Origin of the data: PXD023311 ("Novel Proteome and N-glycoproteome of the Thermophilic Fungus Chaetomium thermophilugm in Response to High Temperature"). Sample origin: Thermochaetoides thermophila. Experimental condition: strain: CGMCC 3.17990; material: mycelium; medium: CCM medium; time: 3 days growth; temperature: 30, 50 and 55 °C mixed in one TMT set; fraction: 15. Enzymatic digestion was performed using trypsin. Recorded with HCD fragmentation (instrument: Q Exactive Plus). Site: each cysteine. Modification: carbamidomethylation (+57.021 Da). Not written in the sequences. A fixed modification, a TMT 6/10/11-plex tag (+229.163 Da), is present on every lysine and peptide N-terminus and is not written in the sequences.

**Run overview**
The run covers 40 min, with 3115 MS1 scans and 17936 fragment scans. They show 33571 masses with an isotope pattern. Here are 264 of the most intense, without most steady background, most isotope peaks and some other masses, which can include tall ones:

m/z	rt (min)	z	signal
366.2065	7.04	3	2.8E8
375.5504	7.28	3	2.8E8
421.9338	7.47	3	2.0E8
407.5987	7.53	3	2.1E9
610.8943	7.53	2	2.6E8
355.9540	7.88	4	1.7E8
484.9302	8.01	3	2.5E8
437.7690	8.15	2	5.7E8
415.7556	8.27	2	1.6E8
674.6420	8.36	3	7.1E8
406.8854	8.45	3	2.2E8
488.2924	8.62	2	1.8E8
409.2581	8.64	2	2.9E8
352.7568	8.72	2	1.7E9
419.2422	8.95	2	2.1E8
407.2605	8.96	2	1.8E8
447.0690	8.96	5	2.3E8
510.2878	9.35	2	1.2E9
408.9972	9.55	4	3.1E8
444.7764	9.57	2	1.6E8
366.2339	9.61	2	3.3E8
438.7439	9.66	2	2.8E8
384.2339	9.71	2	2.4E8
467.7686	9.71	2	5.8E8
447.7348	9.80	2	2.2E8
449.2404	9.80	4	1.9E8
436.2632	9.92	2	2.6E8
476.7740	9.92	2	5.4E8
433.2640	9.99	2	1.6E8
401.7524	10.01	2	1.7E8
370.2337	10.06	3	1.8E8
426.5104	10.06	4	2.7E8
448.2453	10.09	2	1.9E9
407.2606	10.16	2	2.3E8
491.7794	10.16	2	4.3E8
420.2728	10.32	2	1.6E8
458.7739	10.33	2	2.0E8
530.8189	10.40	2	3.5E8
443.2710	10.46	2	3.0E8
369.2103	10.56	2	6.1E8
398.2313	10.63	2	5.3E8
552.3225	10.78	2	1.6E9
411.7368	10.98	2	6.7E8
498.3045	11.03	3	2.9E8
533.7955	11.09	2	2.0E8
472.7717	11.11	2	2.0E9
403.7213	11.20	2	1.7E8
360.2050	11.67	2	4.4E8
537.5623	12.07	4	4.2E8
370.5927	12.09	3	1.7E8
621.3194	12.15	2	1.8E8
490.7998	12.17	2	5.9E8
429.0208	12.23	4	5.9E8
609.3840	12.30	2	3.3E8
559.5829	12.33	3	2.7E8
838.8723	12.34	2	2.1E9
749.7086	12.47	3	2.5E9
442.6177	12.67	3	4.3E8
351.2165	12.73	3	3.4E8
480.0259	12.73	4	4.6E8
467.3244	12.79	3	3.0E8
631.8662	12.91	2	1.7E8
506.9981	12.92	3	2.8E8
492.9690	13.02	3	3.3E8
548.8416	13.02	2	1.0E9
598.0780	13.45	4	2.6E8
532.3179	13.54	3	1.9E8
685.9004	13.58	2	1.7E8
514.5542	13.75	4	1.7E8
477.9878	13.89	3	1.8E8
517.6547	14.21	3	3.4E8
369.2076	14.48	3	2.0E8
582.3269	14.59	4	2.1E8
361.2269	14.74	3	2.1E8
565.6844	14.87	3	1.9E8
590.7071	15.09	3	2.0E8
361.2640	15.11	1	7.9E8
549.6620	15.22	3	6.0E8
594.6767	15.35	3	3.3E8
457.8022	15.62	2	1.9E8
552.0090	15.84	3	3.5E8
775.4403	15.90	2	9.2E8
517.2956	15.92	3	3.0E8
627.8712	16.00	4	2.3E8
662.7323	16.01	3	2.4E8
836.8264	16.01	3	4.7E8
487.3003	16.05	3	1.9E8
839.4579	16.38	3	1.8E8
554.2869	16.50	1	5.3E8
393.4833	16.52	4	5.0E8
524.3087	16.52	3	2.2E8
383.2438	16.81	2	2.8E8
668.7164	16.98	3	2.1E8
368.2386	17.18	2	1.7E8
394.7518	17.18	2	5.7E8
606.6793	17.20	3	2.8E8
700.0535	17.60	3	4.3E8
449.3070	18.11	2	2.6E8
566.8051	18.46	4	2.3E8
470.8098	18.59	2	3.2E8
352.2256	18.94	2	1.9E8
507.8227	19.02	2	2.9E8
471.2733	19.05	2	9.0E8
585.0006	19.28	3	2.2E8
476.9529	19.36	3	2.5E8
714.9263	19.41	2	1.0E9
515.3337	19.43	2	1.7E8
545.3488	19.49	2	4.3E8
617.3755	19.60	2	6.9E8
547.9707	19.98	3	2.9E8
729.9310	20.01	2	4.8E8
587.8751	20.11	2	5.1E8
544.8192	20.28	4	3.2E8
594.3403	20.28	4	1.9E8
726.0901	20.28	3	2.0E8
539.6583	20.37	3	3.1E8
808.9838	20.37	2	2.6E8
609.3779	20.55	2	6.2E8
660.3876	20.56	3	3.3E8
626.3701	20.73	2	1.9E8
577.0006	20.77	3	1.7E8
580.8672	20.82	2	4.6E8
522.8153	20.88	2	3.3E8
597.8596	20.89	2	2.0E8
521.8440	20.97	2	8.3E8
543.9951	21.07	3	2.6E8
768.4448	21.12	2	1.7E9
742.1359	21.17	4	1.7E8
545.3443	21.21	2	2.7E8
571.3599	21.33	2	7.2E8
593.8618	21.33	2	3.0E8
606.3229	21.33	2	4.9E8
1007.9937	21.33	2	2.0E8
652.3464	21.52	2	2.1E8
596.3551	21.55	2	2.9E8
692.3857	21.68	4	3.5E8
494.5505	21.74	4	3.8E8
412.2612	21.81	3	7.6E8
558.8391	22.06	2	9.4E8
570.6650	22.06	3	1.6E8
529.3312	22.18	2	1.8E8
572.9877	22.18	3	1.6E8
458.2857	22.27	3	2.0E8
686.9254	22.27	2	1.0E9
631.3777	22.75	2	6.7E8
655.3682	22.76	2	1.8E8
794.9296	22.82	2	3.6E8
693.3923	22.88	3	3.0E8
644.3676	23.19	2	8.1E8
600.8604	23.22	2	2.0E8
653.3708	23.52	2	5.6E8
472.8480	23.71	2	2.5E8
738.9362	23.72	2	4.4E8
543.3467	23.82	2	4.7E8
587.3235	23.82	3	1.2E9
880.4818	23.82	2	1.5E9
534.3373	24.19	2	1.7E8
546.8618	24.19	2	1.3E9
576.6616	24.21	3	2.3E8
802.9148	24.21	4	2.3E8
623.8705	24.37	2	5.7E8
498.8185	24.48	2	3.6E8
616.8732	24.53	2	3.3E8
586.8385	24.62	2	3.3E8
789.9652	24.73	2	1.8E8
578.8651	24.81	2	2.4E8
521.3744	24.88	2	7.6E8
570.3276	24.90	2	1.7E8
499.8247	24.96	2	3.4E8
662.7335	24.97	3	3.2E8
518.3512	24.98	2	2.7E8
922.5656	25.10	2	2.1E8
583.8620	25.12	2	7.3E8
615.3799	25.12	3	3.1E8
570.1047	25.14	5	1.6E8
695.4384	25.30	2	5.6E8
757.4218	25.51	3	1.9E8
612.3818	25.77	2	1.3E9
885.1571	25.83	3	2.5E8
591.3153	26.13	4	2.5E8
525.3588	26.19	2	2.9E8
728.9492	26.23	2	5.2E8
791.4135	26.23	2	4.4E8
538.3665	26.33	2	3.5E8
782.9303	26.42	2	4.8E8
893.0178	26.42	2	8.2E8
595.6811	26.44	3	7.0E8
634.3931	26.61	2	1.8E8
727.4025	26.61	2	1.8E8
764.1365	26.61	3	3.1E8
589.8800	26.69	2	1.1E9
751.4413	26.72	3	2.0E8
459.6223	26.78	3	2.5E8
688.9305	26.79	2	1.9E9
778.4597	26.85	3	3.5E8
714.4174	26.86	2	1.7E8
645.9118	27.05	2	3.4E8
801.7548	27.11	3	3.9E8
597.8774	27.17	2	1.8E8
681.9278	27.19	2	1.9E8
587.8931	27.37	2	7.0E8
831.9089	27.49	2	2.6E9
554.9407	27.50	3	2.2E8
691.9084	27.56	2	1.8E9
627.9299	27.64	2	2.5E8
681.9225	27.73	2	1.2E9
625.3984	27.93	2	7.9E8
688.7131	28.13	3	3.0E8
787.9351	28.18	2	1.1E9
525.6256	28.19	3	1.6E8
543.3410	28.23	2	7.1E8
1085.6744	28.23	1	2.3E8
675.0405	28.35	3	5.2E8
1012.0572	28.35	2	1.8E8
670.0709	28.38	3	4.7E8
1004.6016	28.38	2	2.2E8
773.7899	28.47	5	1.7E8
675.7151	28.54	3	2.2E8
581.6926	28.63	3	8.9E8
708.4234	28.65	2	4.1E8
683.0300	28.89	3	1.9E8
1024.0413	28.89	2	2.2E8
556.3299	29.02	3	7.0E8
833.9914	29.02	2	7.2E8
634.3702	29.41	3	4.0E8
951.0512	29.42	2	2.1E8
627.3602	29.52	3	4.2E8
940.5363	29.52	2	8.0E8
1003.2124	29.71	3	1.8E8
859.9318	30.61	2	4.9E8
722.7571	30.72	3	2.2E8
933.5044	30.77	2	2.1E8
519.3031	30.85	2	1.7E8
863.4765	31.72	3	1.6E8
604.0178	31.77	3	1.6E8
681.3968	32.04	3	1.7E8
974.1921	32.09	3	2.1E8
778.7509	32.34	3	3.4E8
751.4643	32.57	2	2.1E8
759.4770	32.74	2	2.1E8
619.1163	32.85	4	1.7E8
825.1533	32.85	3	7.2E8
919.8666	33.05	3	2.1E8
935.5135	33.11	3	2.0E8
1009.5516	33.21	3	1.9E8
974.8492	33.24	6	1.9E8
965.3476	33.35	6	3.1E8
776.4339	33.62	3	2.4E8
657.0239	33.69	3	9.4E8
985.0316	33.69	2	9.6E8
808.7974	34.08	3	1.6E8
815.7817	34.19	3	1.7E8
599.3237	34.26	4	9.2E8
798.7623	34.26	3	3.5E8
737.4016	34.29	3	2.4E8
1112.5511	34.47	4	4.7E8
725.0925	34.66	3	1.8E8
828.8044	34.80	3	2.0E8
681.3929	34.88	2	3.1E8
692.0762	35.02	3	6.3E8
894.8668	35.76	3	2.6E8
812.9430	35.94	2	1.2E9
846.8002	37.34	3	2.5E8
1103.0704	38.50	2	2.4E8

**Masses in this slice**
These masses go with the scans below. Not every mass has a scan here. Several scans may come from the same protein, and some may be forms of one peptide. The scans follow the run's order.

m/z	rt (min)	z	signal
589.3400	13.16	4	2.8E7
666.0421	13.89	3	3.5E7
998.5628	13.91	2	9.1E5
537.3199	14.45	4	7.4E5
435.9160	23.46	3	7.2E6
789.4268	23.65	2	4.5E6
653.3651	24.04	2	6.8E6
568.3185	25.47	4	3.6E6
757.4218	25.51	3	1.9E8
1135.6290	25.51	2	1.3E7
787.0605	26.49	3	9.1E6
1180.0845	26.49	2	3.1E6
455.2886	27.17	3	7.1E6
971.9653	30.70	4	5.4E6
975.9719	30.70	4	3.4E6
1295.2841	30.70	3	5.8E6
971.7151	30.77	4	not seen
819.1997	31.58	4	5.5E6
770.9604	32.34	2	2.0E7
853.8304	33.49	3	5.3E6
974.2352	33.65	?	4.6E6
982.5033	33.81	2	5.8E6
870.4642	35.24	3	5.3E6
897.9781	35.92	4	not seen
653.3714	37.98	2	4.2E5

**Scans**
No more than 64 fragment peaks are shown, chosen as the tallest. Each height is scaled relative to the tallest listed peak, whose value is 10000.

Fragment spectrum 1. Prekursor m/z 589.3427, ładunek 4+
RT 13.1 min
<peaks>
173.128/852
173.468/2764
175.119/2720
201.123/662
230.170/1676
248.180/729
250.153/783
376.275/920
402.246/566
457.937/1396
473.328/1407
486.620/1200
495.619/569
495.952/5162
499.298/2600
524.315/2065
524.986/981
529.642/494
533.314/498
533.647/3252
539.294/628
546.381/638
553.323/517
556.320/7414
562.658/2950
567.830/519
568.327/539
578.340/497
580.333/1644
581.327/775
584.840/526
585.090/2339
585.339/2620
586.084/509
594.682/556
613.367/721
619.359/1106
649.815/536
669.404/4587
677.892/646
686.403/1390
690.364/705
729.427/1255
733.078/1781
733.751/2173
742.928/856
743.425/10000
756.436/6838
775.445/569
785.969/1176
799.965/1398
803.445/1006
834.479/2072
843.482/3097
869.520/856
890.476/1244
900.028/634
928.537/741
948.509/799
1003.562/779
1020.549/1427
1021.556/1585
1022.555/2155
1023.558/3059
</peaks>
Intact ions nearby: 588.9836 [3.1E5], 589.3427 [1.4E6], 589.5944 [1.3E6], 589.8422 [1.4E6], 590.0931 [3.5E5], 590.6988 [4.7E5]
Peak annotations: internal IS-CO at 173.128; y1+ at 175.119; internal IS at 201.123; cleaved tag at 230.170; y4++ at 250.153; y3+ at 402.246; b8+++ at 457.937; b9+++ at 495.952; y4+ at 499.298; b10+++ at 533.647; y5-NH3+ at 539.294; y5+ at 556.320; b11+++ at 562.658; parent-H2O++++ at 584.840; parent-NH3++++ at 585.090; parent-NH3++++ M+1 at 585.339; b7-NH3++ at 613.367; b13+++ at 619.359; y6+ at 669.404; b8-NH3++ at 677.892; b8++ at 686.403; b9++ at 743.425; y7+ at 756.436; b10++ at 799.965; b11-H2O++ at 834.479; b11++ at 843.482; y8+ at 869.520; b12++ at 900.028; b13++ at 928.537
Top hit: KTTRPAQ[Deamidated]ENISLGPQVR [likely]; or KTTRPAQEN[Deamidated]ISLGPQVR [unlikely]
The fragments leave the site open.
From: 40S ribosomal protein S14-like protein (CTHT_0071230, G0SFL1, Chaetomium thermophilum)

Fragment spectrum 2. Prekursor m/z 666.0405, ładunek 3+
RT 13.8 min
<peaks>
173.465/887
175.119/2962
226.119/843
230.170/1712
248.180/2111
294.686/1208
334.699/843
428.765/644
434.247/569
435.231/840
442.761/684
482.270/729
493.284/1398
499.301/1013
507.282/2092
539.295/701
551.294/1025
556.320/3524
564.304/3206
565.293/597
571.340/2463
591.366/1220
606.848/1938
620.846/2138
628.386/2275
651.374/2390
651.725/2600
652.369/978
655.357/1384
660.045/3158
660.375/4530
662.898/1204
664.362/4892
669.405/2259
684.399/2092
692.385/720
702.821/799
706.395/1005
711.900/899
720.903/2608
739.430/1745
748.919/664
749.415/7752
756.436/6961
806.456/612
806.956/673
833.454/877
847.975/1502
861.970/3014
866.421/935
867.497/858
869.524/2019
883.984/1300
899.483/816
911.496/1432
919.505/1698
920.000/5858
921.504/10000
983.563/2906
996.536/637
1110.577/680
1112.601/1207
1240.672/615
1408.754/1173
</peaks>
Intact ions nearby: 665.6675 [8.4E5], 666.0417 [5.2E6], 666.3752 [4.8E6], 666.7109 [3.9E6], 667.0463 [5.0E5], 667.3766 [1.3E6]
Peak annotations: y1+ at 175.119; internal PQ at 226.119; cleaved tag at 230.170; b3++ at 294.686; b4-NH3++ at 334.699; b6-NH3++ at 434.247; b6++ at 442.761; y4-NH3+ at 482.270; y4+ at 499.301; b7++ at 507.282; y5-NH3+ at 539.295; y5+ at 556.320; b8++ at 564.304; b3-NH3+ at 571.340; b9++ at 620.846; b10-H2O++ at 655.357; parent-H2O+++ at 660.045; parent-H2O+++ M+1 at 660.375; b10++ at 664.362; y6+ at 669.405; b11-H2O++ at 711.900; b11++ at 720.903; b5-NH3+ at 739.430; b12++ at 749.415; y7+ at 756.436; y15++ at 833.454; b14++ at 861.970; b6-NH3+ at 867.497; y8+ at 869.524; y9+ at 983.563; b7-NH3+ at 996.536; b8-NH3+ at 1110.577; y10+ at 1112.601; y13+ at 1408.754
Top hit: TTRPAQENISLGPQVR [confident]
From: 40S ribosomal protein S14-like protein (CTHT_0071230, G0SFL1, Chaetomium thermophilum)

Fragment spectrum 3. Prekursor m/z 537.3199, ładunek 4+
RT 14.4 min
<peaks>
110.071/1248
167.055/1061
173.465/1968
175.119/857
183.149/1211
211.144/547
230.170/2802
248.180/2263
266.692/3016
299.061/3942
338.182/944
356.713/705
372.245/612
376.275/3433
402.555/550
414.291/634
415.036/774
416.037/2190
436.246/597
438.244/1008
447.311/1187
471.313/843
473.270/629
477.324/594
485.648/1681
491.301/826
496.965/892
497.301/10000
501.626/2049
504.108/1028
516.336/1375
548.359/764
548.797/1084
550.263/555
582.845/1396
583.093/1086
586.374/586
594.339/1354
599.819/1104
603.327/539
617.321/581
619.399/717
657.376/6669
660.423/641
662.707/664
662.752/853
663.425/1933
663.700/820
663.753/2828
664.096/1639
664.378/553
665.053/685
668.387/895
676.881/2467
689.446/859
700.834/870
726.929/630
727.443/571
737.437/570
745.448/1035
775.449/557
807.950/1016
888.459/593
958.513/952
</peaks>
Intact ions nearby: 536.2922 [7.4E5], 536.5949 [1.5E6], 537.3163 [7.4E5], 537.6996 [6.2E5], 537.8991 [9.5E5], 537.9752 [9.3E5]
Peak annotations: y1+ at 175.119; cleaved tag at 230.170; y2++ at 266.692; b2+ at 372.245; b3+ at 471.313; y9+++ at 497.301; b5+ at 657.376; y9++ at 745.448; b12++ at 807.950
Top hit: AAVADPSFGKPDKR [possible]
From: Putative glycerol transporter protein (CTHT_0060740, G0SF43, Chaetomium thermophilum), if the peptide is right

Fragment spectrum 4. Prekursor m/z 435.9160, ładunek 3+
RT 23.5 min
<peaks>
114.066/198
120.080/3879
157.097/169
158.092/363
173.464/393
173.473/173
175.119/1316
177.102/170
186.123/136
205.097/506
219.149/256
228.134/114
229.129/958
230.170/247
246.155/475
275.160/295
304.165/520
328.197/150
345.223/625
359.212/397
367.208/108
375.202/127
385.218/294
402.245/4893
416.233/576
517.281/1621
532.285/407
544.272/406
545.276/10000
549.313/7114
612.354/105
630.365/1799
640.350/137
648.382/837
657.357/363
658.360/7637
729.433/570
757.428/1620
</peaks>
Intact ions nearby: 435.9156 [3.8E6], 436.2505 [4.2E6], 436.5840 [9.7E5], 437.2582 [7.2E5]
Peak annotations: F immonium at 120.080; internal GV at 157.097; y1-NH3+ at 158.092; y1+ at 175.119; internal FG-CO at 177.102; internal FG at 205.097; internal GVA at 228.134; y2-NH3+ at 229.129; cleaved tag at 230.170; y2+ at 246.155; y5++ at 275.160; internal VFG at 304.165; y3-NH3+ at 328.197; y3+ at 345.223; b1+ at 359.212; internal FGVA at 375.202; y4-NH3+ at 385.218; y4+ at 402.245; b2+ at 416.233; a3+ at 517.281; y5-NH3+ at 532.285; b3+ at 545.276; y5+ at 549.313; a4+ at 630.365; b4-H2O+ at 640.350; y6+ at 648.382; b4+ at 658.360; a5+ at 729.433; b5+ at 757.428
Top hit: EGELVFGVAR [confident]
From: 40S ribosomal protein S14-like protein (CTHT_0071230, G0SFL1, Chaetomium thermophilum)

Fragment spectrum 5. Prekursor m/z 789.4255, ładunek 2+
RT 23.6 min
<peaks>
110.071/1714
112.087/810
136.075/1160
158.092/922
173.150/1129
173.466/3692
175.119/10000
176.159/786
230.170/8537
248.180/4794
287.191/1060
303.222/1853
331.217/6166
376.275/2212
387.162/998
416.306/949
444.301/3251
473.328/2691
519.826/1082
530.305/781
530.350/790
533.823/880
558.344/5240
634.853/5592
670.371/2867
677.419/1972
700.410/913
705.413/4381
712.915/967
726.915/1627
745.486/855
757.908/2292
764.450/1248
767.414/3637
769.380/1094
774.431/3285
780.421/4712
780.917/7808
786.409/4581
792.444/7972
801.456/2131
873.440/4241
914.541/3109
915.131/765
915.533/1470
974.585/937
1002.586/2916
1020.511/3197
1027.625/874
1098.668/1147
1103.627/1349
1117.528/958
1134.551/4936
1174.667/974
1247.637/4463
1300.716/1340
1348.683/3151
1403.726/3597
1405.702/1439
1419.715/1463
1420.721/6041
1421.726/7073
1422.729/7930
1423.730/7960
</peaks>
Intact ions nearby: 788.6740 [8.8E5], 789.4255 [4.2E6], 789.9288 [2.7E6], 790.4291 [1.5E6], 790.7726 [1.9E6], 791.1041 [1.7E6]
Peak annotations: R-NH3 immonium at 112.087; y1-NH3+ at 158.092; y1+ at 175.119; cleaved tag at 230.170; a1+ at 303.222; b1+ at 331.217; y3-NH3+ at 387.162; a2+ at 416.306; b2+ at 444.301; a3+ at 530.350; b3+ at 558.344; a4+ at 677.419; b4+ at 705.413; a5+ at 764.450; y7-NH3+ at 769.380; b5-H2O+ at 774.431; parent-H2O++ at 780.421; parent-NH3++ at 780.917; y7+ at 786.409; b5+ at 792.444; y8+ at 873.440; a7+ at 974.585; b7+ at 1002.586; y9+ at 1020.511; b8+ at 1103.627; y10-NH3+ at 1117.528; y10+ at 1134.551; b9+ at 1174.667; y11+ at 1247.637; b11+ at 1403.726
Top hit: TLNFSPITANDR [confident]
From: CAP-Gly domain-containing protein (CTHT_0073180, G0SHS3, Chaetomium thermophilum)

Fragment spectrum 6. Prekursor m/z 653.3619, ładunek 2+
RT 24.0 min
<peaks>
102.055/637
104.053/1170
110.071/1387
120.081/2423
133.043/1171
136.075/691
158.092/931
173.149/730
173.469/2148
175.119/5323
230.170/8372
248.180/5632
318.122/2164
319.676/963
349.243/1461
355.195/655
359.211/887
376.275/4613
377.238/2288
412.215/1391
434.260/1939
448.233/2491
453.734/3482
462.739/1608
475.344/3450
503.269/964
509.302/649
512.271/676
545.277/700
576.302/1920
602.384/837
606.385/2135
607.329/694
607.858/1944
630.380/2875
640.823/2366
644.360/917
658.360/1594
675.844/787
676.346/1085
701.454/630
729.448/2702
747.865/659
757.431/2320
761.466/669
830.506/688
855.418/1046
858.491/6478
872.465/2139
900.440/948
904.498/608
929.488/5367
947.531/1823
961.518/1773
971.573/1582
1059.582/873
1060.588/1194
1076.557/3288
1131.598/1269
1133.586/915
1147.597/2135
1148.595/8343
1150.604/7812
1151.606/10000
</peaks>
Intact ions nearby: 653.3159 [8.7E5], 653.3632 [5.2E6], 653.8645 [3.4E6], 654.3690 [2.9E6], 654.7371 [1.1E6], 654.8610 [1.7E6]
Peak annotations: E immonium at 102.055; F immonium at 120.081; C(cam) immonium at 133.043; y1-NH3+ at 158.092; y1+ at 175.119; cleaved tag at 230.170; y2-NH3+ at 318.122; a1+ at 349.243; b1+ at 377.238; b2+ at 434.260; y3+ at 448.233; a4+ at 602.384; b4+ at 630.380; parent-H2O++ at 644.360; y5+ at 676.346; a5+ at 701.454; b5+ at 729.448; b6+ at 858.491; y7+ at 872.465; y8+ at 929.488; b7+ at 971.573; b8+ at 1131.598
Top hit: FGPVVEICR [confident]
From: CAP-Gly domain-containing protein (CTHT_0073180, G0SHS3, Chaetomium thermophilum)
Looks chimeric with: EGELVFGVAR [z=2] - b3+ at 545.277; b4+ at 658.360; b5+ at 757.431; y7+ at 761.466; b6+ at 904.498; y9+ at 947.531; b7+ at 961.518; b8+ at 1060.588

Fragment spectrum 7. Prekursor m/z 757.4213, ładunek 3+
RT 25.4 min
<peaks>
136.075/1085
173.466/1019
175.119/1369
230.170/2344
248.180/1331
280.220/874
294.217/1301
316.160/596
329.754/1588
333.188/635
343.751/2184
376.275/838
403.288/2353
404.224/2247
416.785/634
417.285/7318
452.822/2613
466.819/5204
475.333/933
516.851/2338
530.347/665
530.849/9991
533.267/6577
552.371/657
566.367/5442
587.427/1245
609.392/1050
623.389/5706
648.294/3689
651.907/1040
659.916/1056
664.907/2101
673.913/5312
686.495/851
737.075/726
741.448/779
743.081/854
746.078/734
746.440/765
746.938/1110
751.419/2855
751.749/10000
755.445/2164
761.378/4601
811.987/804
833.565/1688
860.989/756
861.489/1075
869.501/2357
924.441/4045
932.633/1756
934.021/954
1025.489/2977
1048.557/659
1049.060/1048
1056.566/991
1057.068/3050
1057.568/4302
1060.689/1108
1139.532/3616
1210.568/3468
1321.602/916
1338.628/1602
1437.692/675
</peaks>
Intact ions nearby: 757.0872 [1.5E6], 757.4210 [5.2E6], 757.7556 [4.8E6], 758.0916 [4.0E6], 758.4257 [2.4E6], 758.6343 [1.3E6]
Peak annotations: Y immonium at 136.075; y1+ at 175.119; cleaved tag at 230.170; b1++ at 294.217; y3-NH3+ at 316.160; y3+ at 333.188; b2++ at 343.751; y4+ at 404.224; b3++ at 417.285; b4++ at 466.819; b5++ at 530.849; y5+ at 533.267; b6++ at 566.367; b1+ at 587.427; b7++ at 623.389; y6+ at 648.294; b8-H2O++ at 664.907; b8++ at 673.913; b2+ at 686.495; b9-H2O++ at 746.440; b9-NH3++ at 746.938; parent-H2O+++ at 751.419; parent-NH3+++ at 751.749; b9++ at 755.445; y7+ at 761.378; b10++ at 811.987; b3+ at 833.565; b11-NH3++ at 860.989; b11-NH3++ M+1 at 861.489; b11++ at 869.501; y8+ at 924.441; b4+ at 932.633; b12++ at 934.021; y9+ at 1025.489; b5+ at 1060.689; y10+ at 1139.532; y11+ at 1210.568; y12-NH3+ at 1321.602; y12+ at 1338.628; y13+ at 1437.692
Top hit: KVFVQANTYLDEATGR [confident]
From: Dipeptidyl peptidase 3 (CTHT_0009590, G0S0D1, Chaetomium thermophilum)

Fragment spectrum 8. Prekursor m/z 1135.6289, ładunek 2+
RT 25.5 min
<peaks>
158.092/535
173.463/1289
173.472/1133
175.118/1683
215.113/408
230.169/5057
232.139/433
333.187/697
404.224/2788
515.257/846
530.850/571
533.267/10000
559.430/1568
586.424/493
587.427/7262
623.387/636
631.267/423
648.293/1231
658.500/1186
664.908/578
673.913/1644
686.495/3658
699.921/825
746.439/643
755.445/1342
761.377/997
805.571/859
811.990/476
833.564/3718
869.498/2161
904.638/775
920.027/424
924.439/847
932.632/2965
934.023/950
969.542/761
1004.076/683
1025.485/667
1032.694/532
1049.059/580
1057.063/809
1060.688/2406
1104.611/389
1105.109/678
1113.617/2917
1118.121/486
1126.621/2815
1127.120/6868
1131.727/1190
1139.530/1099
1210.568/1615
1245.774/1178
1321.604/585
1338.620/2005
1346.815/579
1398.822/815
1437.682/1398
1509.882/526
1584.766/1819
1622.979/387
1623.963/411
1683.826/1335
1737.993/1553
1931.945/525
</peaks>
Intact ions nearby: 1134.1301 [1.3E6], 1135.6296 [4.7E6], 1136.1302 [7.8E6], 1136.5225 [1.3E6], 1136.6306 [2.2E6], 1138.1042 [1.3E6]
The same neutral mass as scan 7, in a different charge state and at about the same time. Shared peaks include that scan's y6+, y7+, y8+, y9+, y10+, y11+, y12+ and y13+.
Peak annotations: y1-NH3+ at 158.092; y1+ at 175.118; y2-NH3+ at 215.113; cleaved tag at 230.169; y2+ at 232.139; y3+ at 333.187; y4+ at 404.224; y5-H2O+ at 515.257; y5+ at 533.267; a1+ at 559.430; b1+ at 587.427; y6-NH3+ at 631.267; y6+ at 648.293; a2+ at 658.500; b8-H2O++ at 664.908; b8++ at 673.913; b2+ at 686.495; b9-H2O++ at 746.439; b9++ at 755.445; y7+ at 761.377; a3+ at 805.571; b10++ at 811.990; b3+ at 833.564; b11++ at 869.498; a4+ at 904.638; y8+ at 924.439; b4+ at 932.632; b12++ at 934.023; b13++ at 969.542; y9+ at 1025.485; a5+ at 1032.694; b5+ at 1060.688; parent-H2O++ at 1126.621; parent-NH3++ at 1127.120; b6+ at 1131.727; y10+ at 1139.530; y11+ at 1210.568; b7+ at 1245.774; y12-NH3+ at 1321.604; y12+ at 1338.620; b8+ at 1346.815; y13+ at 1437.682; b9+ at 1509.882; y14+ at 1584.766; y15+ at 1683.826; b11+ at 1737.993
Top hit: KVFVQANTYLDEATGR [confident]
From: Dipeptidyl peptidase 3 (CTHT_0009590, G0S0D1, Chaetomium thermophilum)

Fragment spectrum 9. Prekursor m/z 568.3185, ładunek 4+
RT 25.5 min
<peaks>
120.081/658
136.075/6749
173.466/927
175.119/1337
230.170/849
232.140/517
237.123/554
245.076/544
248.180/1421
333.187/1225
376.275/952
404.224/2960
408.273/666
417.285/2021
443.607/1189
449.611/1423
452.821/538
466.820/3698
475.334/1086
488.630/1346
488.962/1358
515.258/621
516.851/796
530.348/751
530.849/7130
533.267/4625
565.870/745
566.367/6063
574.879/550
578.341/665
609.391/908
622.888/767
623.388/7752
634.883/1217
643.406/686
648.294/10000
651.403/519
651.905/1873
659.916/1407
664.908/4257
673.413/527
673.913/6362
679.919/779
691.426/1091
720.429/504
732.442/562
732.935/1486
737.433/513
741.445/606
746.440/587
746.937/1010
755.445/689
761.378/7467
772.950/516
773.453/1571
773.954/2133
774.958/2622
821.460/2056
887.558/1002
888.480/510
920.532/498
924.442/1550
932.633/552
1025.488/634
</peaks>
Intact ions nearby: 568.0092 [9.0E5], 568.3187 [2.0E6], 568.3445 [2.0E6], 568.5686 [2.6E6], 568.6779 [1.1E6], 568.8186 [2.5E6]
Same neutral mass as scan 8, at another charge and at about the same time. The peaks in common include scan 8's y2+, y3+, y4+, y5+, y6+, y7+, y8+ and y9+.
Peak annotations: F immonium at 120.081; Y immonium at 136.075; y1+ at 175.119; cleaved tag at 230.170; y2+ at 232.140; internal DE at 245.076; y3+ at 333.187; y4+ at 404.224; b3++ at 417.285; b4++ at 466.820; y5-H2O+ at 515.258; b5++ at 530.849; y5+ at 533.267; b6++ at 566.367; b7++ at 623.388; y6+ at 648.294; b8-H2O++ at 664.908; b8++ at 673.913; b9-H2O++ at 746.440; b9-NH3++ at 746.937; b9++ at 755.445; y7+ at 761.378; y8+ at 924.442; b4+ at 932.633; y9+ at 1025.488
Top hit: KVFVQANTYLDEATGR [confident]
From: Dipeptidyl peptidase 3 (CTHT_0009590, G0S0D1, Chaetomium thermophilum)

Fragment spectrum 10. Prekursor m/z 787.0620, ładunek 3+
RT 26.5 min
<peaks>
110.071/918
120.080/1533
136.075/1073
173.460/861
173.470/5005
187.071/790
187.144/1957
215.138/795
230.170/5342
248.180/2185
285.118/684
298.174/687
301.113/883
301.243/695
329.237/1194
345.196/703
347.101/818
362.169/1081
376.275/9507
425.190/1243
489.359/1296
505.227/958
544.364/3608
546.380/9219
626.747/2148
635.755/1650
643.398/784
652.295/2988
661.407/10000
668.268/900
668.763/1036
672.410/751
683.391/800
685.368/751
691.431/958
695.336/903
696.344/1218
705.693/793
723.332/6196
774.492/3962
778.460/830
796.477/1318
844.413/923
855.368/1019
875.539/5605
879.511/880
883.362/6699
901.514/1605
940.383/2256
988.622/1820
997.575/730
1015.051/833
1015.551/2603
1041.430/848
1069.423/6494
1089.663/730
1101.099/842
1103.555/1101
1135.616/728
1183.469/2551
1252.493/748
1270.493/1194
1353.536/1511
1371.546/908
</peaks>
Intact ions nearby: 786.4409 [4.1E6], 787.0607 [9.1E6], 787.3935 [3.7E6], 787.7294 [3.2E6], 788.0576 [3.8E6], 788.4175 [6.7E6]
Peak annotations: F immonium at 120.080; internal GE at 187.071; internal TL-CO at 187.144; internal TL at 215.138; cleaved tag at 230.170; internal GEN at 301.113; b1+ at 345.196; internal CGE at 347.101; y1+ at 376.275; y2+ at 489.359; b2+ at 505.227; y3+ at 546.380; y4-H2O+ at 643.398; b3+ at 652.295; y4+ at 661.407; a4+ at 695.336; b4+ at 723.332; y5+ at 774.492; a5+ at 855.368; y6+ at 875.539; b5+ at 883.362; b6+ at 940.383; y7+ at 988.622; a7+ at 1041.430; b7+ at 1069.423; y8+ at 1089.663; b8+ at 1183.469; b9-H2O+ at 1252.493; b9+ at 1270.493; b10-H2O+ at 1353.536; b10+ at 1371.546
Top hit: DCFACGENSTLTLDGIK [confident]
From: Adenylyltransferase and sulfurtransferase uba4 (uba4, G0SC54, Chaetomium thermophilum)

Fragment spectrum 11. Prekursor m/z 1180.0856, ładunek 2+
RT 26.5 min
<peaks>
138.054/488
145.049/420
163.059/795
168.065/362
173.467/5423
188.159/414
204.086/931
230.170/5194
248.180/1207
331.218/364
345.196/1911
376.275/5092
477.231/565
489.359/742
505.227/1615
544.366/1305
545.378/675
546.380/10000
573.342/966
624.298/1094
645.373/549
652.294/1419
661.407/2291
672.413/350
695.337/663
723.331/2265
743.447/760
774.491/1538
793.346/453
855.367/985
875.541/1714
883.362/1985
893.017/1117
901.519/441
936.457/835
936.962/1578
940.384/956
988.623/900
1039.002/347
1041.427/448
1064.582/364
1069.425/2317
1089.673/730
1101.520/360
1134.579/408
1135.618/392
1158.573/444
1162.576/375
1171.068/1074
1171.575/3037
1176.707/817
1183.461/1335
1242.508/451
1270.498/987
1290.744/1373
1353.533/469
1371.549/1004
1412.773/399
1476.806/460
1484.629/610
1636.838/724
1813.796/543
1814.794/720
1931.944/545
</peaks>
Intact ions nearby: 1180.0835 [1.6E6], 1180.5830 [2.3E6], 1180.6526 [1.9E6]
Same neutral mass as scan 10, in a different charge state and at about the same time. Recurring here: that scan's y1+, y2+, y3+, y4+, y5+, y6+, y7+ and y8+.
Peak annotations: cleaved tag at 230.170; b1+ at 345.196; y1+ at 376.275; a2+ at 477.231; y2+ at 489.359; b2+ at 505.227; y3+ at 546.380; a3+ at 624.298; b3+ at 652.294; y4+ at 661.407; a4+ at 695.337; b4+ at 723.331; y5+ at 774.491; a5+ at 855.367; y6+ at 875.541; b5+ at 883.362; b6+ at 940.384; y7+ at 988.623; a7+ at 1041.427; b7+ at 1069.425; y8+ at 1089.673; parent-NH3++ at 1171.575; y9+ at 1176.707; b8+ at 1183.461; a9+ at 1242.508; b9+ at 1270.498; y10+ at 1290.744; b10-H2O+ at 1353.533; b10+ at 1371.549; y12+ at 1476.806; b11+ at 1484.629; y13+ at 1636.838; b14+ at 1813.796; b14+ M+1 at 1814.794
Top hit: DCFACGENSTLTLDGIK [confident]
From: Adenylyltransferase and sulfurtransferase uba4 (uba4, G0SC54, Chaetomium thermophilum)

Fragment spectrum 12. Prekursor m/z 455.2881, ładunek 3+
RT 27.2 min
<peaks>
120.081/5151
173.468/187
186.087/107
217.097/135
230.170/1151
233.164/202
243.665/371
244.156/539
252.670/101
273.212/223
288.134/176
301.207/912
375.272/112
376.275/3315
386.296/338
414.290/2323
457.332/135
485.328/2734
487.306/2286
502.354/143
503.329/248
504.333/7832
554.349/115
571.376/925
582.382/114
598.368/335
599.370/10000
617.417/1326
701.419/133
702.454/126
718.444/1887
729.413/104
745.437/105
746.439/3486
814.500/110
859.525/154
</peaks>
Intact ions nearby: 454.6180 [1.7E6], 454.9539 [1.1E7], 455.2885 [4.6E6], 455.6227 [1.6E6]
Peak annotations: F immonium at 120.081; internal AN at 186.087; cleaved tag at 230.170; y2-NH3++ at 244.156; y2++ at 252.670; a1+ at 273.212; b1+ at 301.207; y1+ at 376.275; a2+ at 386.296; b2+ at 414.290; a3+ at 457.332; b3+ at 485.328; y2-NH3+ at 487.306; y2+ at 504.333; a4+ at 571.376; b4+ at 599.370; y3+ at 617.417; a5+ at 718.444; b5-NH3+ at 729.413; b5+ at 746.439; b6+ at 859.525
Top hit: AIANFLQK isolated at M+1 [confident]
From: Dipeptidyl peptidase 3 (CTHT_0009590, G0S0D1, Chaetomium thermophilum)

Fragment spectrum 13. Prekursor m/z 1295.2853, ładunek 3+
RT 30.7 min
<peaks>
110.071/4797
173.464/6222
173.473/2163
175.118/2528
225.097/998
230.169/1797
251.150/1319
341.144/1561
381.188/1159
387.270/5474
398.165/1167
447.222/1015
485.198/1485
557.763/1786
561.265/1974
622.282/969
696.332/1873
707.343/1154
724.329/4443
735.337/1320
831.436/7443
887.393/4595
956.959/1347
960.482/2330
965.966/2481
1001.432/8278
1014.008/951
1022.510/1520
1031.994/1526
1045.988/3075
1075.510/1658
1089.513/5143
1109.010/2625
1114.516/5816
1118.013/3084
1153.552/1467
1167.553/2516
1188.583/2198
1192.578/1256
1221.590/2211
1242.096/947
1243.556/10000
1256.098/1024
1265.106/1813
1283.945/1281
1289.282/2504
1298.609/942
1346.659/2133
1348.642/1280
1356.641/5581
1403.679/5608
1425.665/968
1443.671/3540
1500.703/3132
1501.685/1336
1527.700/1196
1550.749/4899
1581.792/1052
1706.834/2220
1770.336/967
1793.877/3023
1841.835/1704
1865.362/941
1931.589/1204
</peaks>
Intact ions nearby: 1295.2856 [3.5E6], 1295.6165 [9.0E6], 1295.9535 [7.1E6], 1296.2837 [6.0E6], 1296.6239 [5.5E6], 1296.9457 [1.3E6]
Peak annotations: H immonium at 110.071; y1+ at 175.118; internal HS at 225.097; cleaved tag at 230.169; internal LH at 251.150; internal PGAD at 341.144; internal HSGV at 381.188; y3+ at 387.270; b2+ at 447.222; b3+ at 561.265; a4+ at 696.332; b4+ at 724.329; y7+ at 831.436; b5+ at 887.393; y18-H2O++ at 956.959; y8+ at 960.482; y18++ at 965.966; b6+ at 1001.432; y19++ at 1022.510; b17++ at 1045.988; y9+ at 1089.513; b19-H2O++ at 1109.010; b7+ at 1114.516; b19++ at 1118.013; b20++ at 1167.553; y10+ at 1188.583; y23++ at 1192.578; b8+ at 1243.556; y25-NH3++ at 1256.098; parent-H2O+++ at 1289.282; y12+ at 1346.659; b24++ at 1348.642; b9+ at 1356.641; y13+ at 1403.679; b10-H2O+ at 1425.665; b10+ at 1443.671; b11+ at 1500.703; y14+ at 1550.749; y16+ at 1706.834; y17+ at 1793.877
Top hit: GCNYYNIEISGPGADLHSGVFGGTVEEPMTDLVR [confident]
From: Glutamate carboxypeptidase-like protein (CTHT_0040340, G0S9Y6, Chaetomium thermophilum)

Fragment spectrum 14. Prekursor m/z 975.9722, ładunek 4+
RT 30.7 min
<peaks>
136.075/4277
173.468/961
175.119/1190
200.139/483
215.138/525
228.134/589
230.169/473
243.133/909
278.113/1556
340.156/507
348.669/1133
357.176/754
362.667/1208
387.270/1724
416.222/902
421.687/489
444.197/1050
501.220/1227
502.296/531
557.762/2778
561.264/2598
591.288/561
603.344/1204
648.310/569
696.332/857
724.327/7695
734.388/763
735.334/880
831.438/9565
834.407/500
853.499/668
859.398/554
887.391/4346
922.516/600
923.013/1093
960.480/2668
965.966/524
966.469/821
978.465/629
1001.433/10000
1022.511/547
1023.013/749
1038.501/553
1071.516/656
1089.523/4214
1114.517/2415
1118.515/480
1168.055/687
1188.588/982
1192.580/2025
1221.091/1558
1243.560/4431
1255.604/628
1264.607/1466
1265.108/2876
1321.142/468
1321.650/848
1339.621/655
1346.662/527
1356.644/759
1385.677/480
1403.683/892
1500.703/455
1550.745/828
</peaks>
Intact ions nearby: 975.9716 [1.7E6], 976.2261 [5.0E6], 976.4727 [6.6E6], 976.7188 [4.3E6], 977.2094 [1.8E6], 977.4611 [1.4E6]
Peak annotations: Y immonium at 136.075; y1+ at 175.119; internal NI-CO at 200.139; internal IE-CO at 215.138; internal NI at 228.134; cleaved tag at 230.169; internal IE at 243.133; internal NY at 278.113; internal NIE at 357.176; y3+ at 387.270; y7++ at 416.222; y4+ at 502.296; b3+ at 561.264; y5+ at 603.344; a4+ at 696.332; b4+ at 724.327; y6+ at 734.388; y7+ at 831.438; a5+ at 859.398; b5+ at 887.391; y8+ at 960.480; y18++ at 965.966; y18++ M+1 at 966.469; b6+ at 1001.433; y19++ at 1022.511; y19++ M+1 at 1023.013; y9-H2O+ at 1071.516; y9+ at 1089.523; b7+ at 1114.517; y10+ at 1188.588; b8+ at 1243.560; b9-NH3+ at 1339.621; y12+ at 1346.662; b9+ at 1356.644; y13-H2O+ at 1385.677; y13+ at 1403.683; b11+ at 1500.703; y14+ at 1550.745
Top hit: GCNYYNIEISGP[Oxidation]GADLHSGVFGGTVEEPMTDLVR isolated at M+1 [probable]
From: Glutamate carboxypeptidase-like protein (CTHT_0040340, G0S9Y6, Chaetomium thermophilum)

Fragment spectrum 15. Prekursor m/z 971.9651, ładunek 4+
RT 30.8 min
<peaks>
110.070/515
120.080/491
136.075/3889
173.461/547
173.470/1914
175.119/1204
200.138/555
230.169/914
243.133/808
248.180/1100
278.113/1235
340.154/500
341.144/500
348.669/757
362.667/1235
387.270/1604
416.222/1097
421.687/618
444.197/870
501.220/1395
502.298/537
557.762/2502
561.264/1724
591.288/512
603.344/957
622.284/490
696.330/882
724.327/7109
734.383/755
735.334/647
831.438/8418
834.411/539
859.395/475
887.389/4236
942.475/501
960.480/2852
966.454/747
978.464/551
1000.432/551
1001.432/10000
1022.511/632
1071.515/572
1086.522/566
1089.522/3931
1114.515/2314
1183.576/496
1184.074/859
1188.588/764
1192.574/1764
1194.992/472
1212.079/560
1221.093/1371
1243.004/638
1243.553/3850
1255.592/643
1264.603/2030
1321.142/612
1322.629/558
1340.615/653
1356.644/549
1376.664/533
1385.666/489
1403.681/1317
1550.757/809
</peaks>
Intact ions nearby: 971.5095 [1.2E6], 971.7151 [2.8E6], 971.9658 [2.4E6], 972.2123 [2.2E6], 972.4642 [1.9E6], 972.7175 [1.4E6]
Peak annotations: H immonium at 110.070; F immonium at 120.080; Y immonium at 136.075; y1+ at 175.119; cleaved tag at 230.169; internal IE at 243.133; internal NY at 278.113; internal PGAD at 341.144; y3+ at 387.270; y7++ at 416.222; y4+ at 502.298; b3+ at 561.264; internal PGADLH at 591.288; y5+ at 603.344; a4+ at 696.330; b4+ at 724.327; y6+ at 734.383; y7+ at 831.438; a5+ at 859.395; b5+ at 887.389; y8-H2O+ at 942.475; y8+ at 960.480; b6+ at 1001.432; y19++ at 1022.511; y9-H2O+ at 1071.515; a7+ at 1086.522; y9+ at 1089.522; b7+ at 1114.515; y23-H2O++ at 1183.576; y23-NH3++ at 1184.074; y10+ at 1188.588; y23++ at 1192.574; y24-H2O++ at 1212.079; y24++ at 1221.093; b8+ at 1243.553; y25-H2O++ at 1255.592; y25++ at 1264.603; y26++ at 1321.142; b9+ at 1356.644; y27-H2O++ at 1376.664; y27++ at 1385.666; y13+ at 1403.681; y14+ at 1550.757
Top hit: GCNYYNIEISGPGADLHSGVFGGTVEEPMTDLVR isolated at M+1 [confident]
From: Glutamate carboxypeptidase-like protein (CTHT_0040340, G0S9Y6, Chaetomium thermophilum)

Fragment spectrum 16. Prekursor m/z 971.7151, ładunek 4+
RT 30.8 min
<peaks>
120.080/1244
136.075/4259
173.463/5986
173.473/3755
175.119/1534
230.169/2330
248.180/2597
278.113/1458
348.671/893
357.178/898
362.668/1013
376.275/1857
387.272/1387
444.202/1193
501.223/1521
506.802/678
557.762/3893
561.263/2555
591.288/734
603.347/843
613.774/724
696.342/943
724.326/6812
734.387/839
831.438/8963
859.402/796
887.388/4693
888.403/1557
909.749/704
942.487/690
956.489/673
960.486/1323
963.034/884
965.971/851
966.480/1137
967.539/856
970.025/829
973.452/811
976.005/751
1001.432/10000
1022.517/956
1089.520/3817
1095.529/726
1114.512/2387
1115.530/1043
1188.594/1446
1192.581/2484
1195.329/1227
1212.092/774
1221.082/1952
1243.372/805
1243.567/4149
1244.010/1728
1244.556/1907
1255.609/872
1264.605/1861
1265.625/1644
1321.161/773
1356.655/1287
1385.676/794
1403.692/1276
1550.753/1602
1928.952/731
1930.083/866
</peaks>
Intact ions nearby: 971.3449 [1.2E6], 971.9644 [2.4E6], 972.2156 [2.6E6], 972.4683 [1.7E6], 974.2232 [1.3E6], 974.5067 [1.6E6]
The same neutral mass as scan 13, in a different charge state and at about the same time. Recurring here: scan 13's y8+, y9+, y10+, y13+, y14+, y18++, y19++ and y23++.
Peak annotations: F immonium at 120.080; Y immonium at 136.075; y1+ at 175.119; cleaved tag at 230.169; internal NY at 278.113; internal NIE at 357.178; y3+ at 387.272; b3+ at 561.263; internal PGADLH at 591.288; y5+ at 603.347; b4+ at 724.326; y6+ at 734.387; y7+ at 831.438; a5+ at 859.402; b5+ at 887.388; y8-H2O+ at 942.487; y8+ at 960.486; y18++ at 965.971; y18++ M+1 at 966.480; b6+ at 1001.432; y19++ at 1022.517; y9+ at 1089.520; b7+ at 1114.512; y21++ at 1115.530; y10+ at 1188.594; y23++ at 1192.581; y24-H2O++ at 1212.092; y24++ at 1221.082; b8+ at 1243.567; y25-H2O++ at 1255.609; y25++ at 1264.605; y26++ at 1321.161; b9+ at 1356.655; y27++ at 1385.676; y13+ at 1403.692; y14+ at 1550.753
Top hit: GCNYYNIEISGPGADLHSGVFGGTVEEPMTDLVR [confident]
From: Glutamate carboxypeptidase-like protein (CTHT_0040340, G0S9Y6, Chaetomium thermophilum)

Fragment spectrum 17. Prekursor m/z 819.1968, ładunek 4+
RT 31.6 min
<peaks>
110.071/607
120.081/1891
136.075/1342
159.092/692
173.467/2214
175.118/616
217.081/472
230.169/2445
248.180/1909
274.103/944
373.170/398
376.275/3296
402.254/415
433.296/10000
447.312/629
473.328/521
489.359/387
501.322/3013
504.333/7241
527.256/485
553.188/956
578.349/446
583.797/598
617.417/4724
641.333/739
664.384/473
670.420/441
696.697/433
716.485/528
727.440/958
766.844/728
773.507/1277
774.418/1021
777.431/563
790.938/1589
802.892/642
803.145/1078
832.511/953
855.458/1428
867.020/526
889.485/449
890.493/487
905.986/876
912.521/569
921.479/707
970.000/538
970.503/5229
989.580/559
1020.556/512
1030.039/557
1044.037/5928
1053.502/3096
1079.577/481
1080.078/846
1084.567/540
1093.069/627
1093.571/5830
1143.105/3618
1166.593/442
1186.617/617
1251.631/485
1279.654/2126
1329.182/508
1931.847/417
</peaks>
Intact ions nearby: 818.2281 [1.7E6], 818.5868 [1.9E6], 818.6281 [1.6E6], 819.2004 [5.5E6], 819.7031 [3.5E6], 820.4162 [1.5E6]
Peak annotations: F immonium at 120.081; internal SE at 217.081; cleaved tag at 230.169; internal SEG at 274.103; internal VSEG at 373.170; y1+ at 376.275; b2+ at 402.254; y2+ at 433.296; a3+ at 473.328; b3+ at 501.322; y3+ at 504.333; internal PEN[Ammonia-loss]GGD at 553.188; y4+ at 617.417; y5+ at 716.485; y6+ at 773.507; b12++ at 790.938; b13++ at 855.458; b14++ at 905.986; b15++ at 970.503; y8+ at 989.580; b16++ at 1044.037; b9+ at 1053.502; b17-H2O++ at 1084.567; b17++ at 1093.571; b18++ at 1143.105; b10+ at 1166.593; b19++ at 1186.617; b21++ at 1279.654; b22++ at 1329.182
Top hit: TAVPEN[Ammonia-loss]GGDIGKETEFVVSEGVLAGK [likely]
From: Dipeptidyl peptidase 3 (CTHT_0009590, G0S0D1, Chaetomium thermophilum), if the peptide is right

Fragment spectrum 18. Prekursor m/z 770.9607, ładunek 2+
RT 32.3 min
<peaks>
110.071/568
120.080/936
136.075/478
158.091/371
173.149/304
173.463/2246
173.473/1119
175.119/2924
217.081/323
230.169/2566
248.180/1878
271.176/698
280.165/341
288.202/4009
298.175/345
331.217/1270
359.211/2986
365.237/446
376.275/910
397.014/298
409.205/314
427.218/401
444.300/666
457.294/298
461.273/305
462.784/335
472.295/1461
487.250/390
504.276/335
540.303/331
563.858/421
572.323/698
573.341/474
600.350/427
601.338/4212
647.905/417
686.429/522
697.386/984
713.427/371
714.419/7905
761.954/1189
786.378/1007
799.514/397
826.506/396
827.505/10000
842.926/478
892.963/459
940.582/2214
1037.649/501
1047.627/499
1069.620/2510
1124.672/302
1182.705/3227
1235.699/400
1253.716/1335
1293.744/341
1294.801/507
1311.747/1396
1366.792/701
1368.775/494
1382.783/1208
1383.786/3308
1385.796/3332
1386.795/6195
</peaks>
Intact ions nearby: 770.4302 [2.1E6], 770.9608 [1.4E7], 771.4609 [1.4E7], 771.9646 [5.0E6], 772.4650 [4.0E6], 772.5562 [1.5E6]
Peak annotations: y1-NH3+ at 158.091; y1+ at 175.119; internal SE at 217.081; cleaved tag at 230.169; y2-NH3+ at 271.176; internal PLS-H2O at 280.165; y2+ at 288.202; internal PLS at 298.175; a1+ at 331.217; b1+ at 359.211; internal PLSE at 427.218; a2+ at 444.300; b2+ at 472.295; y4-NH3+ at 487.250; y4+ at 504.276; internal PLSEL at 540.303; a3+ at 573.341; b3+ at 601.338; a4+ at 686.429; y6-NH3+ at 697.386; b4+ at 714.419; parent-H2O++ at 761.954; a5+ at 799.514; b5+ at 827.505; y8+ at 940.582; b7+ at 1037.649; y9+ at 1069.620; b8+ at 1124.672; y10+ at 1182.705; b9-H2O+ at 1235.699; b9+ at 1253.716; b10+ at 1366.792
Top hit: ELEIIPLSELR [confident]
From: SET domain-containing protein (CTHT_0055420, G0SC03, Chaetomium thermophilum)

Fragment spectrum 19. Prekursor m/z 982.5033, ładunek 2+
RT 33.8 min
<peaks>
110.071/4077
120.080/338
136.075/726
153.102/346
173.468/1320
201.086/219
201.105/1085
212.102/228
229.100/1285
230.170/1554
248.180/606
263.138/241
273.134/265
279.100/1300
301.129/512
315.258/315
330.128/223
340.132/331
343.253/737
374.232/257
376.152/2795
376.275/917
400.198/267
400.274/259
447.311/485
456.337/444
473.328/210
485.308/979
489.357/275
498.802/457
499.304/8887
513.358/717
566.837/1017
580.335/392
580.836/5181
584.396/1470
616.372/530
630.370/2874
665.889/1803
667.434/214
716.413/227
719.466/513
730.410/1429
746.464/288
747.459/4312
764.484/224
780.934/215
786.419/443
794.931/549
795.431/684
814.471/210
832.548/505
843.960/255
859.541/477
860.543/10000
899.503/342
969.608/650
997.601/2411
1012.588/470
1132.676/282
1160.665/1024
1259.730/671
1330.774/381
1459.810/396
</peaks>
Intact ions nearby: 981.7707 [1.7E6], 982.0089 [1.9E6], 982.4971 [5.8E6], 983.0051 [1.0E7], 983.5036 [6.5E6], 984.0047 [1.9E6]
Peak annotations: H immonium at 110.071; Y immonium at 136.075; internal AE at 201.086; internal PM-CO at 201.105; internal PM at 229.100; cleaved tag at 230.170; internal YV at 263.138; internal HY-CO at 273.134; y2+ at 279.100; internal HY at 301.129; a1+ at 315.258; internal AEE at 330.128; b1+ at 343.253; y3+ at 376.152; internal HYV at 400.198; b2+ at 456.337; b7++ at 499.304; b3+ at 513.358; b8++ at 580.836; b4+ at 584.396; b9++ at 630.370; b10++ at 665.889; a5+ at 719.466; b11++ at 730.410; b5+ at 747.459; b12++ at 794.931; b12++ M+1 at 795.431; a6+ at 832.548; b6+ at 860.543; a7+ at 969.608; b7+ at 997.601; a8+ at 1132.676; b8+ at 1160.665; b9+ at 1259.730; b10+ at 1330.774; b11+ at 1459.810
Top hit: LLGAYLHYVAEEPME [confident]
From: Glutamate carboxypeptidase-like protein (CTHT_0040340, G0S9Y6, Chaetomium thermophilum)

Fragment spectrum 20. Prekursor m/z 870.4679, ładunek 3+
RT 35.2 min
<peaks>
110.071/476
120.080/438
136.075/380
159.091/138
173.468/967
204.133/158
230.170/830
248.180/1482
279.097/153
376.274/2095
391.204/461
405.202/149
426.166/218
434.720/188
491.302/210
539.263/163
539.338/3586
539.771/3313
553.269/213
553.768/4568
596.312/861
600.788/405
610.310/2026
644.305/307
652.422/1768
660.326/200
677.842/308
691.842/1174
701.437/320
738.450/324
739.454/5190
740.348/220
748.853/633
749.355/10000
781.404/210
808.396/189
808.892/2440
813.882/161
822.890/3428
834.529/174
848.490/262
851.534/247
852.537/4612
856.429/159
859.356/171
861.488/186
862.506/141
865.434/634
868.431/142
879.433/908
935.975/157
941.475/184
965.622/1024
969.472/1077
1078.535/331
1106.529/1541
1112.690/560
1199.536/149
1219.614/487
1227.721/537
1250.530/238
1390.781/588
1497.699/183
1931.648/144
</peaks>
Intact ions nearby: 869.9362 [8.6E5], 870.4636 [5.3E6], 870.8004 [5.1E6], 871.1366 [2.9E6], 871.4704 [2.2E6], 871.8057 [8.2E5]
Peak annotations: H immonium at 110.071; F immonium at 120.080; Y immonium at 136.075; cleaved tag at 230.170; internal YD at 279.097; y1+ at 376.274; internal YDF at 426.166; y2+ at 539.338; b8++ at 553.768; b9++ at 610.310; y3+ at 652.422; b10++ at 691.842; y4+ at 739.454; b11-H2O++ at 740.348; b11++ at 749.355; b12-H2O++ at 813.882; b12++ at 822.890; y5-H2O+ at 834.529; y5+ at 852.537; b13++ at 879.433; b14++ at 935.975; a7+ at 941.475; y6+ at 965.622; b7+ at 969.472; a8+ at 1078.535; b8+ at 1106.529; y7+ at 1112.690; b9+ at 1219.614; y8+ at 1227.721; y9+ at 1390.781; b11+ at 1497.699
Top hit: Q[Ammonia-loss]VSPESEHIYDFILSLYK [likely]
From: Dipeptidyl peptidase 3 (CTHT_0009590, G0S0D1, Chaetomium thermophilum), if the peptide is right

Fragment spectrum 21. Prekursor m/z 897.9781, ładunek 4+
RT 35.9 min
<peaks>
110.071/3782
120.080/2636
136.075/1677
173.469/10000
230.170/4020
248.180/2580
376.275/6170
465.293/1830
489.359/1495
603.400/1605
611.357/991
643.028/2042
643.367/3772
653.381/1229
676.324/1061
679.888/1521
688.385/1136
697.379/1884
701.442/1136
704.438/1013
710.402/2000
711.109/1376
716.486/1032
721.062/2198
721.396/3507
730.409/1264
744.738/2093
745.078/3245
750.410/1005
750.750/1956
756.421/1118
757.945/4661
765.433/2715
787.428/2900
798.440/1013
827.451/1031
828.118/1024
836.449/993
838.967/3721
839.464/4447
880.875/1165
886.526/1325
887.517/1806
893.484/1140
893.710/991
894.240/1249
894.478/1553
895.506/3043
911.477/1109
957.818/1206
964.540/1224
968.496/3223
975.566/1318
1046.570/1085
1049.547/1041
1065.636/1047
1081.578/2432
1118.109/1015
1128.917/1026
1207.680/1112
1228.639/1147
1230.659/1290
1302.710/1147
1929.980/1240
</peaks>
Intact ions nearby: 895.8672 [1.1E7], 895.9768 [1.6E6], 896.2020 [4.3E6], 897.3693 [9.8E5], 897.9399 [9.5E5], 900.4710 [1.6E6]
Peak annotations: H immonium at 110.071; F immonium at 120.080; Y immonium at 136.075; cleaved tag at 230.170; y1+ at 376.275; b5++ at 465.293; b14+++ at 643.028; b14+++ M+1 at 643.367; y3+ at 653.381; b15+++ at 697.379; y4+ at 710.402; b16+++ at 721.062; b10-NH3++ at 721.396; b17+++ at 744.738; b17+++ M+1 at 745.078; b11-H2O++ at 756.421; b11++ at 765.433; b18+++ at 787.428; b19+++ at 836.449; b12++ at 838.967; b12++ M+1 at 839.464; parent-NH3++++ at 893.484; b13++ at 895.506; y6+ at 911.477; y7+ at 968.496; y8+ at 1081.578; y9+ at 1228.639
Top hit: KAGVDEEGLTAFLHYAAQFLGNSGNYK isolated at M+1 [possible]; or KAGVDEEGLTAFLHYAAQ[Deamidated]FLGNSGNYK [possible]
The 1 Da shift has two readings: isotope or deamidation.
From: Dipeptidyl peptidase 3 (CTHT_0009590, G0S0D1, Chaetomium thermophilum)

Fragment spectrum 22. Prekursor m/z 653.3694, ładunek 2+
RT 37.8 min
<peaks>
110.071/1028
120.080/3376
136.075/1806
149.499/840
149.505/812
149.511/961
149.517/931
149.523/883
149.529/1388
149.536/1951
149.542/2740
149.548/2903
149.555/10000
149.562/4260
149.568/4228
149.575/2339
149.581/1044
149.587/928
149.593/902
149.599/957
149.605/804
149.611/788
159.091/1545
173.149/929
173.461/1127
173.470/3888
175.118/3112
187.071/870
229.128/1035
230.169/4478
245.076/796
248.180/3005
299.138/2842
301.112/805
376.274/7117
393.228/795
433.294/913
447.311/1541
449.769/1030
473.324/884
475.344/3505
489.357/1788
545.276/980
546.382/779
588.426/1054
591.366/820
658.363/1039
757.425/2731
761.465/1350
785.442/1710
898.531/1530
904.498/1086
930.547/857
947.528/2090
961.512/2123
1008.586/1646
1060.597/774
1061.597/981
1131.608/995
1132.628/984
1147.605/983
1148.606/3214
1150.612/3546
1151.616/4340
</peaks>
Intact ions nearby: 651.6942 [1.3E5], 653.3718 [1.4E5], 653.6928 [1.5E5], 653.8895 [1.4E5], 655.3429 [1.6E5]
Same neutral mass as scan 4, in a different charge state, but 14 min later. The peaks in common include that scan's b3+, b4+, b5+ and y1+.
Peak annotations: F immonium at 120.080; y1+ at 175.118; y2-NH3+ at 229.128; cleaved tag at 230.169; b3+ at 545.276; b4+ at 658.363; b5+ at 757.425; y7+ at 761.465; b6+ at 904.498; y9+ at 947.528; b7+ at 961.512; b8+ at 1060.597; b8+ M+1 at 1061.597; b9+ at 1131.608
Top hit: EGELVFGVAR [confident]
From: 40S ribosomal protein S14-like protein (CTHT_0071230, G0SFL1, Chaetomium thermophilum)

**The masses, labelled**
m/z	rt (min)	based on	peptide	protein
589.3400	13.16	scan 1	KTTRPAQ[Deamidated]ENISLGPQVR (site uncertain)	40S ribosomal protein S14-like protein (G0SFL1)
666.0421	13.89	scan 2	TTRPAQENISLGPQVR	40S ribosomal protein S14-like protein (G0SFL1)
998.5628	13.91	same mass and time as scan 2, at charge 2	TTRPAQENISLGPQVR	40S ribosomal protein S14-like protein (G0SFL1)
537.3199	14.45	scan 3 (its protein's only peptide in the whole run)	AAVADPSFGKPDKR (only a guess)	Putative glycerol transporter protein (G0SF43), if the peptide is right (rests on one peptide)
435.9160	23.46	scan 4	EGELVFGVAR	40S ribosomal protein S14-like protein (G0SFL1)
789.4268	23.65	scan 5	TLNFSPITANDR	CAP-Gly domain-containing protein (G0SHS3)
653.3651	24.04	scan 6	FGPVVEICR	CAP-Gly domain-containing protein (G0SHS3)
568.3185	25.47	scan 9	KVFVQANTYLDEATGR	Dipeptidyl peptidase 3 (G0S0D1)
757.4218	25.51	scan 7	KVFVQANTYLDEATGR	Dipeptidyl peptidase 3 (G0S0D1)
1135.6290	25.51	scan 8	KVFVQANTYLDEATGR	Dipeptidyl peptidase 3 (G0S0D1)
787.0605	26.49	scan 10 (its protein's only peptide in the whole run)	DCFACGENSTLTLDGIK	uba4 (rests on one peptide)
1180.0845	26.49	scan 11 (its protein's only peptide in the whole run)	DCFACGENSTLTLDGIK	uba4 (rests on one peptide)
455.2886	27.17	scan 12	AIANFLQK isolated at M+1	Dipeptidyl peptidase 3 (G0S0D1)
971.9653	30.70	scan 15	GCNYYNIEISGPGADLHSGVFGGTVEEPMTDLVR isolated at M+1	Glutamate carboxypeptidase-like protein (G0S9Y6)
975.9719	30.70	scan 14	GCNYYNIEISGP[Oxidation]GADLHSGVFGGTVEEPMTDLVR isolated at M+1	Glutamate carboxypeptidase-like protein (G0S9Y6)
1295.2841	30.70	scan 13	GCNYYNIEISGPGADLHSGVFGGTVEEPMTDLVR	Glutamate carboxypeptidase-like protein (G0S9Y6)
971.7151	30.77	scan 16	GCNYYNIEISGPGADLHSGVFGGTVEEPMTDLVR	Glutamate carboxypeptidase-like protein (G0S9Y6)
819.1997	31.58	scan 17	TAVPEN[Ammonia-loss]GGDIGKETEFVVSEGVLAGK (uncertain)	Dipeptidyl peptidase 3 (G0S0D1), if the peptide is right
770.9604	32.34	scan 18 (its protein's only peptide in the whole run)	ELEIIPLSELR	SET domain-containing protein (G0SC03) (rests on one peptide)
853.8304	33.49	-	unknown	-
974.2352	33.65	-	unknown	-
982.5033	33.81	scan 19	LLGAYLHYVAEEPME	Glutamate carboxypeptidase-like protein (G0S9Y6)
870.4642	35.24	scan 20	Q[Ammonia-loss]VSPESEHIYDFILSLYK (uncertain)	Dipeptidyl peptidase 3 (G0S0D1), if the peptide is right
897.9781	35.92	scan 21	KAGVDEEGLTAFLHYAAQFLGNSGNYK isolated at M+1 (uncertain)	Dipeptidyl peptidase 3 (G0S0D1)
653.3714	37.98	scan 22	EGELVFGVAR	40S ribosomal protein S14-like protein (G0SFL1)

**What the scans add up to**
- Scans 1, 2, 4 and 22: 3 peptides of 40S ribosomal protein S14-like protein (CTHT_0071230, G0SFL1, Chaetomium thermophilum). These scans cover residues 5-31 of its 150 residues.
- Scans 5 and 6: 2 peptides of CAP-Gly domain-containing protein (CTHT_0073180, G0SHS3, Chaetomium thermophilum). These scans cover residues 170-178 and 395-406 of its 592 residues.
- Scans 7, 8, 9, 12 and 21: 3 peptides of Dipeptidyl peptidase 3 (CTHT_0009590, G0S0D1, Chaetomium thermophilum). These scans cover residues 83-109, 619-626 and 670-685 of its 717 residues. Scans 17 and 20 may belong here too.
- Scans 13, 14, 15, 16 and 19: 2 peptides of Glutamate carboxypeptidase-like protein (CTHT_0040340, G0S9Y6, Chaetomium thermophilum). These scans cover residues 296-329 and 546-560 of its 560 residues.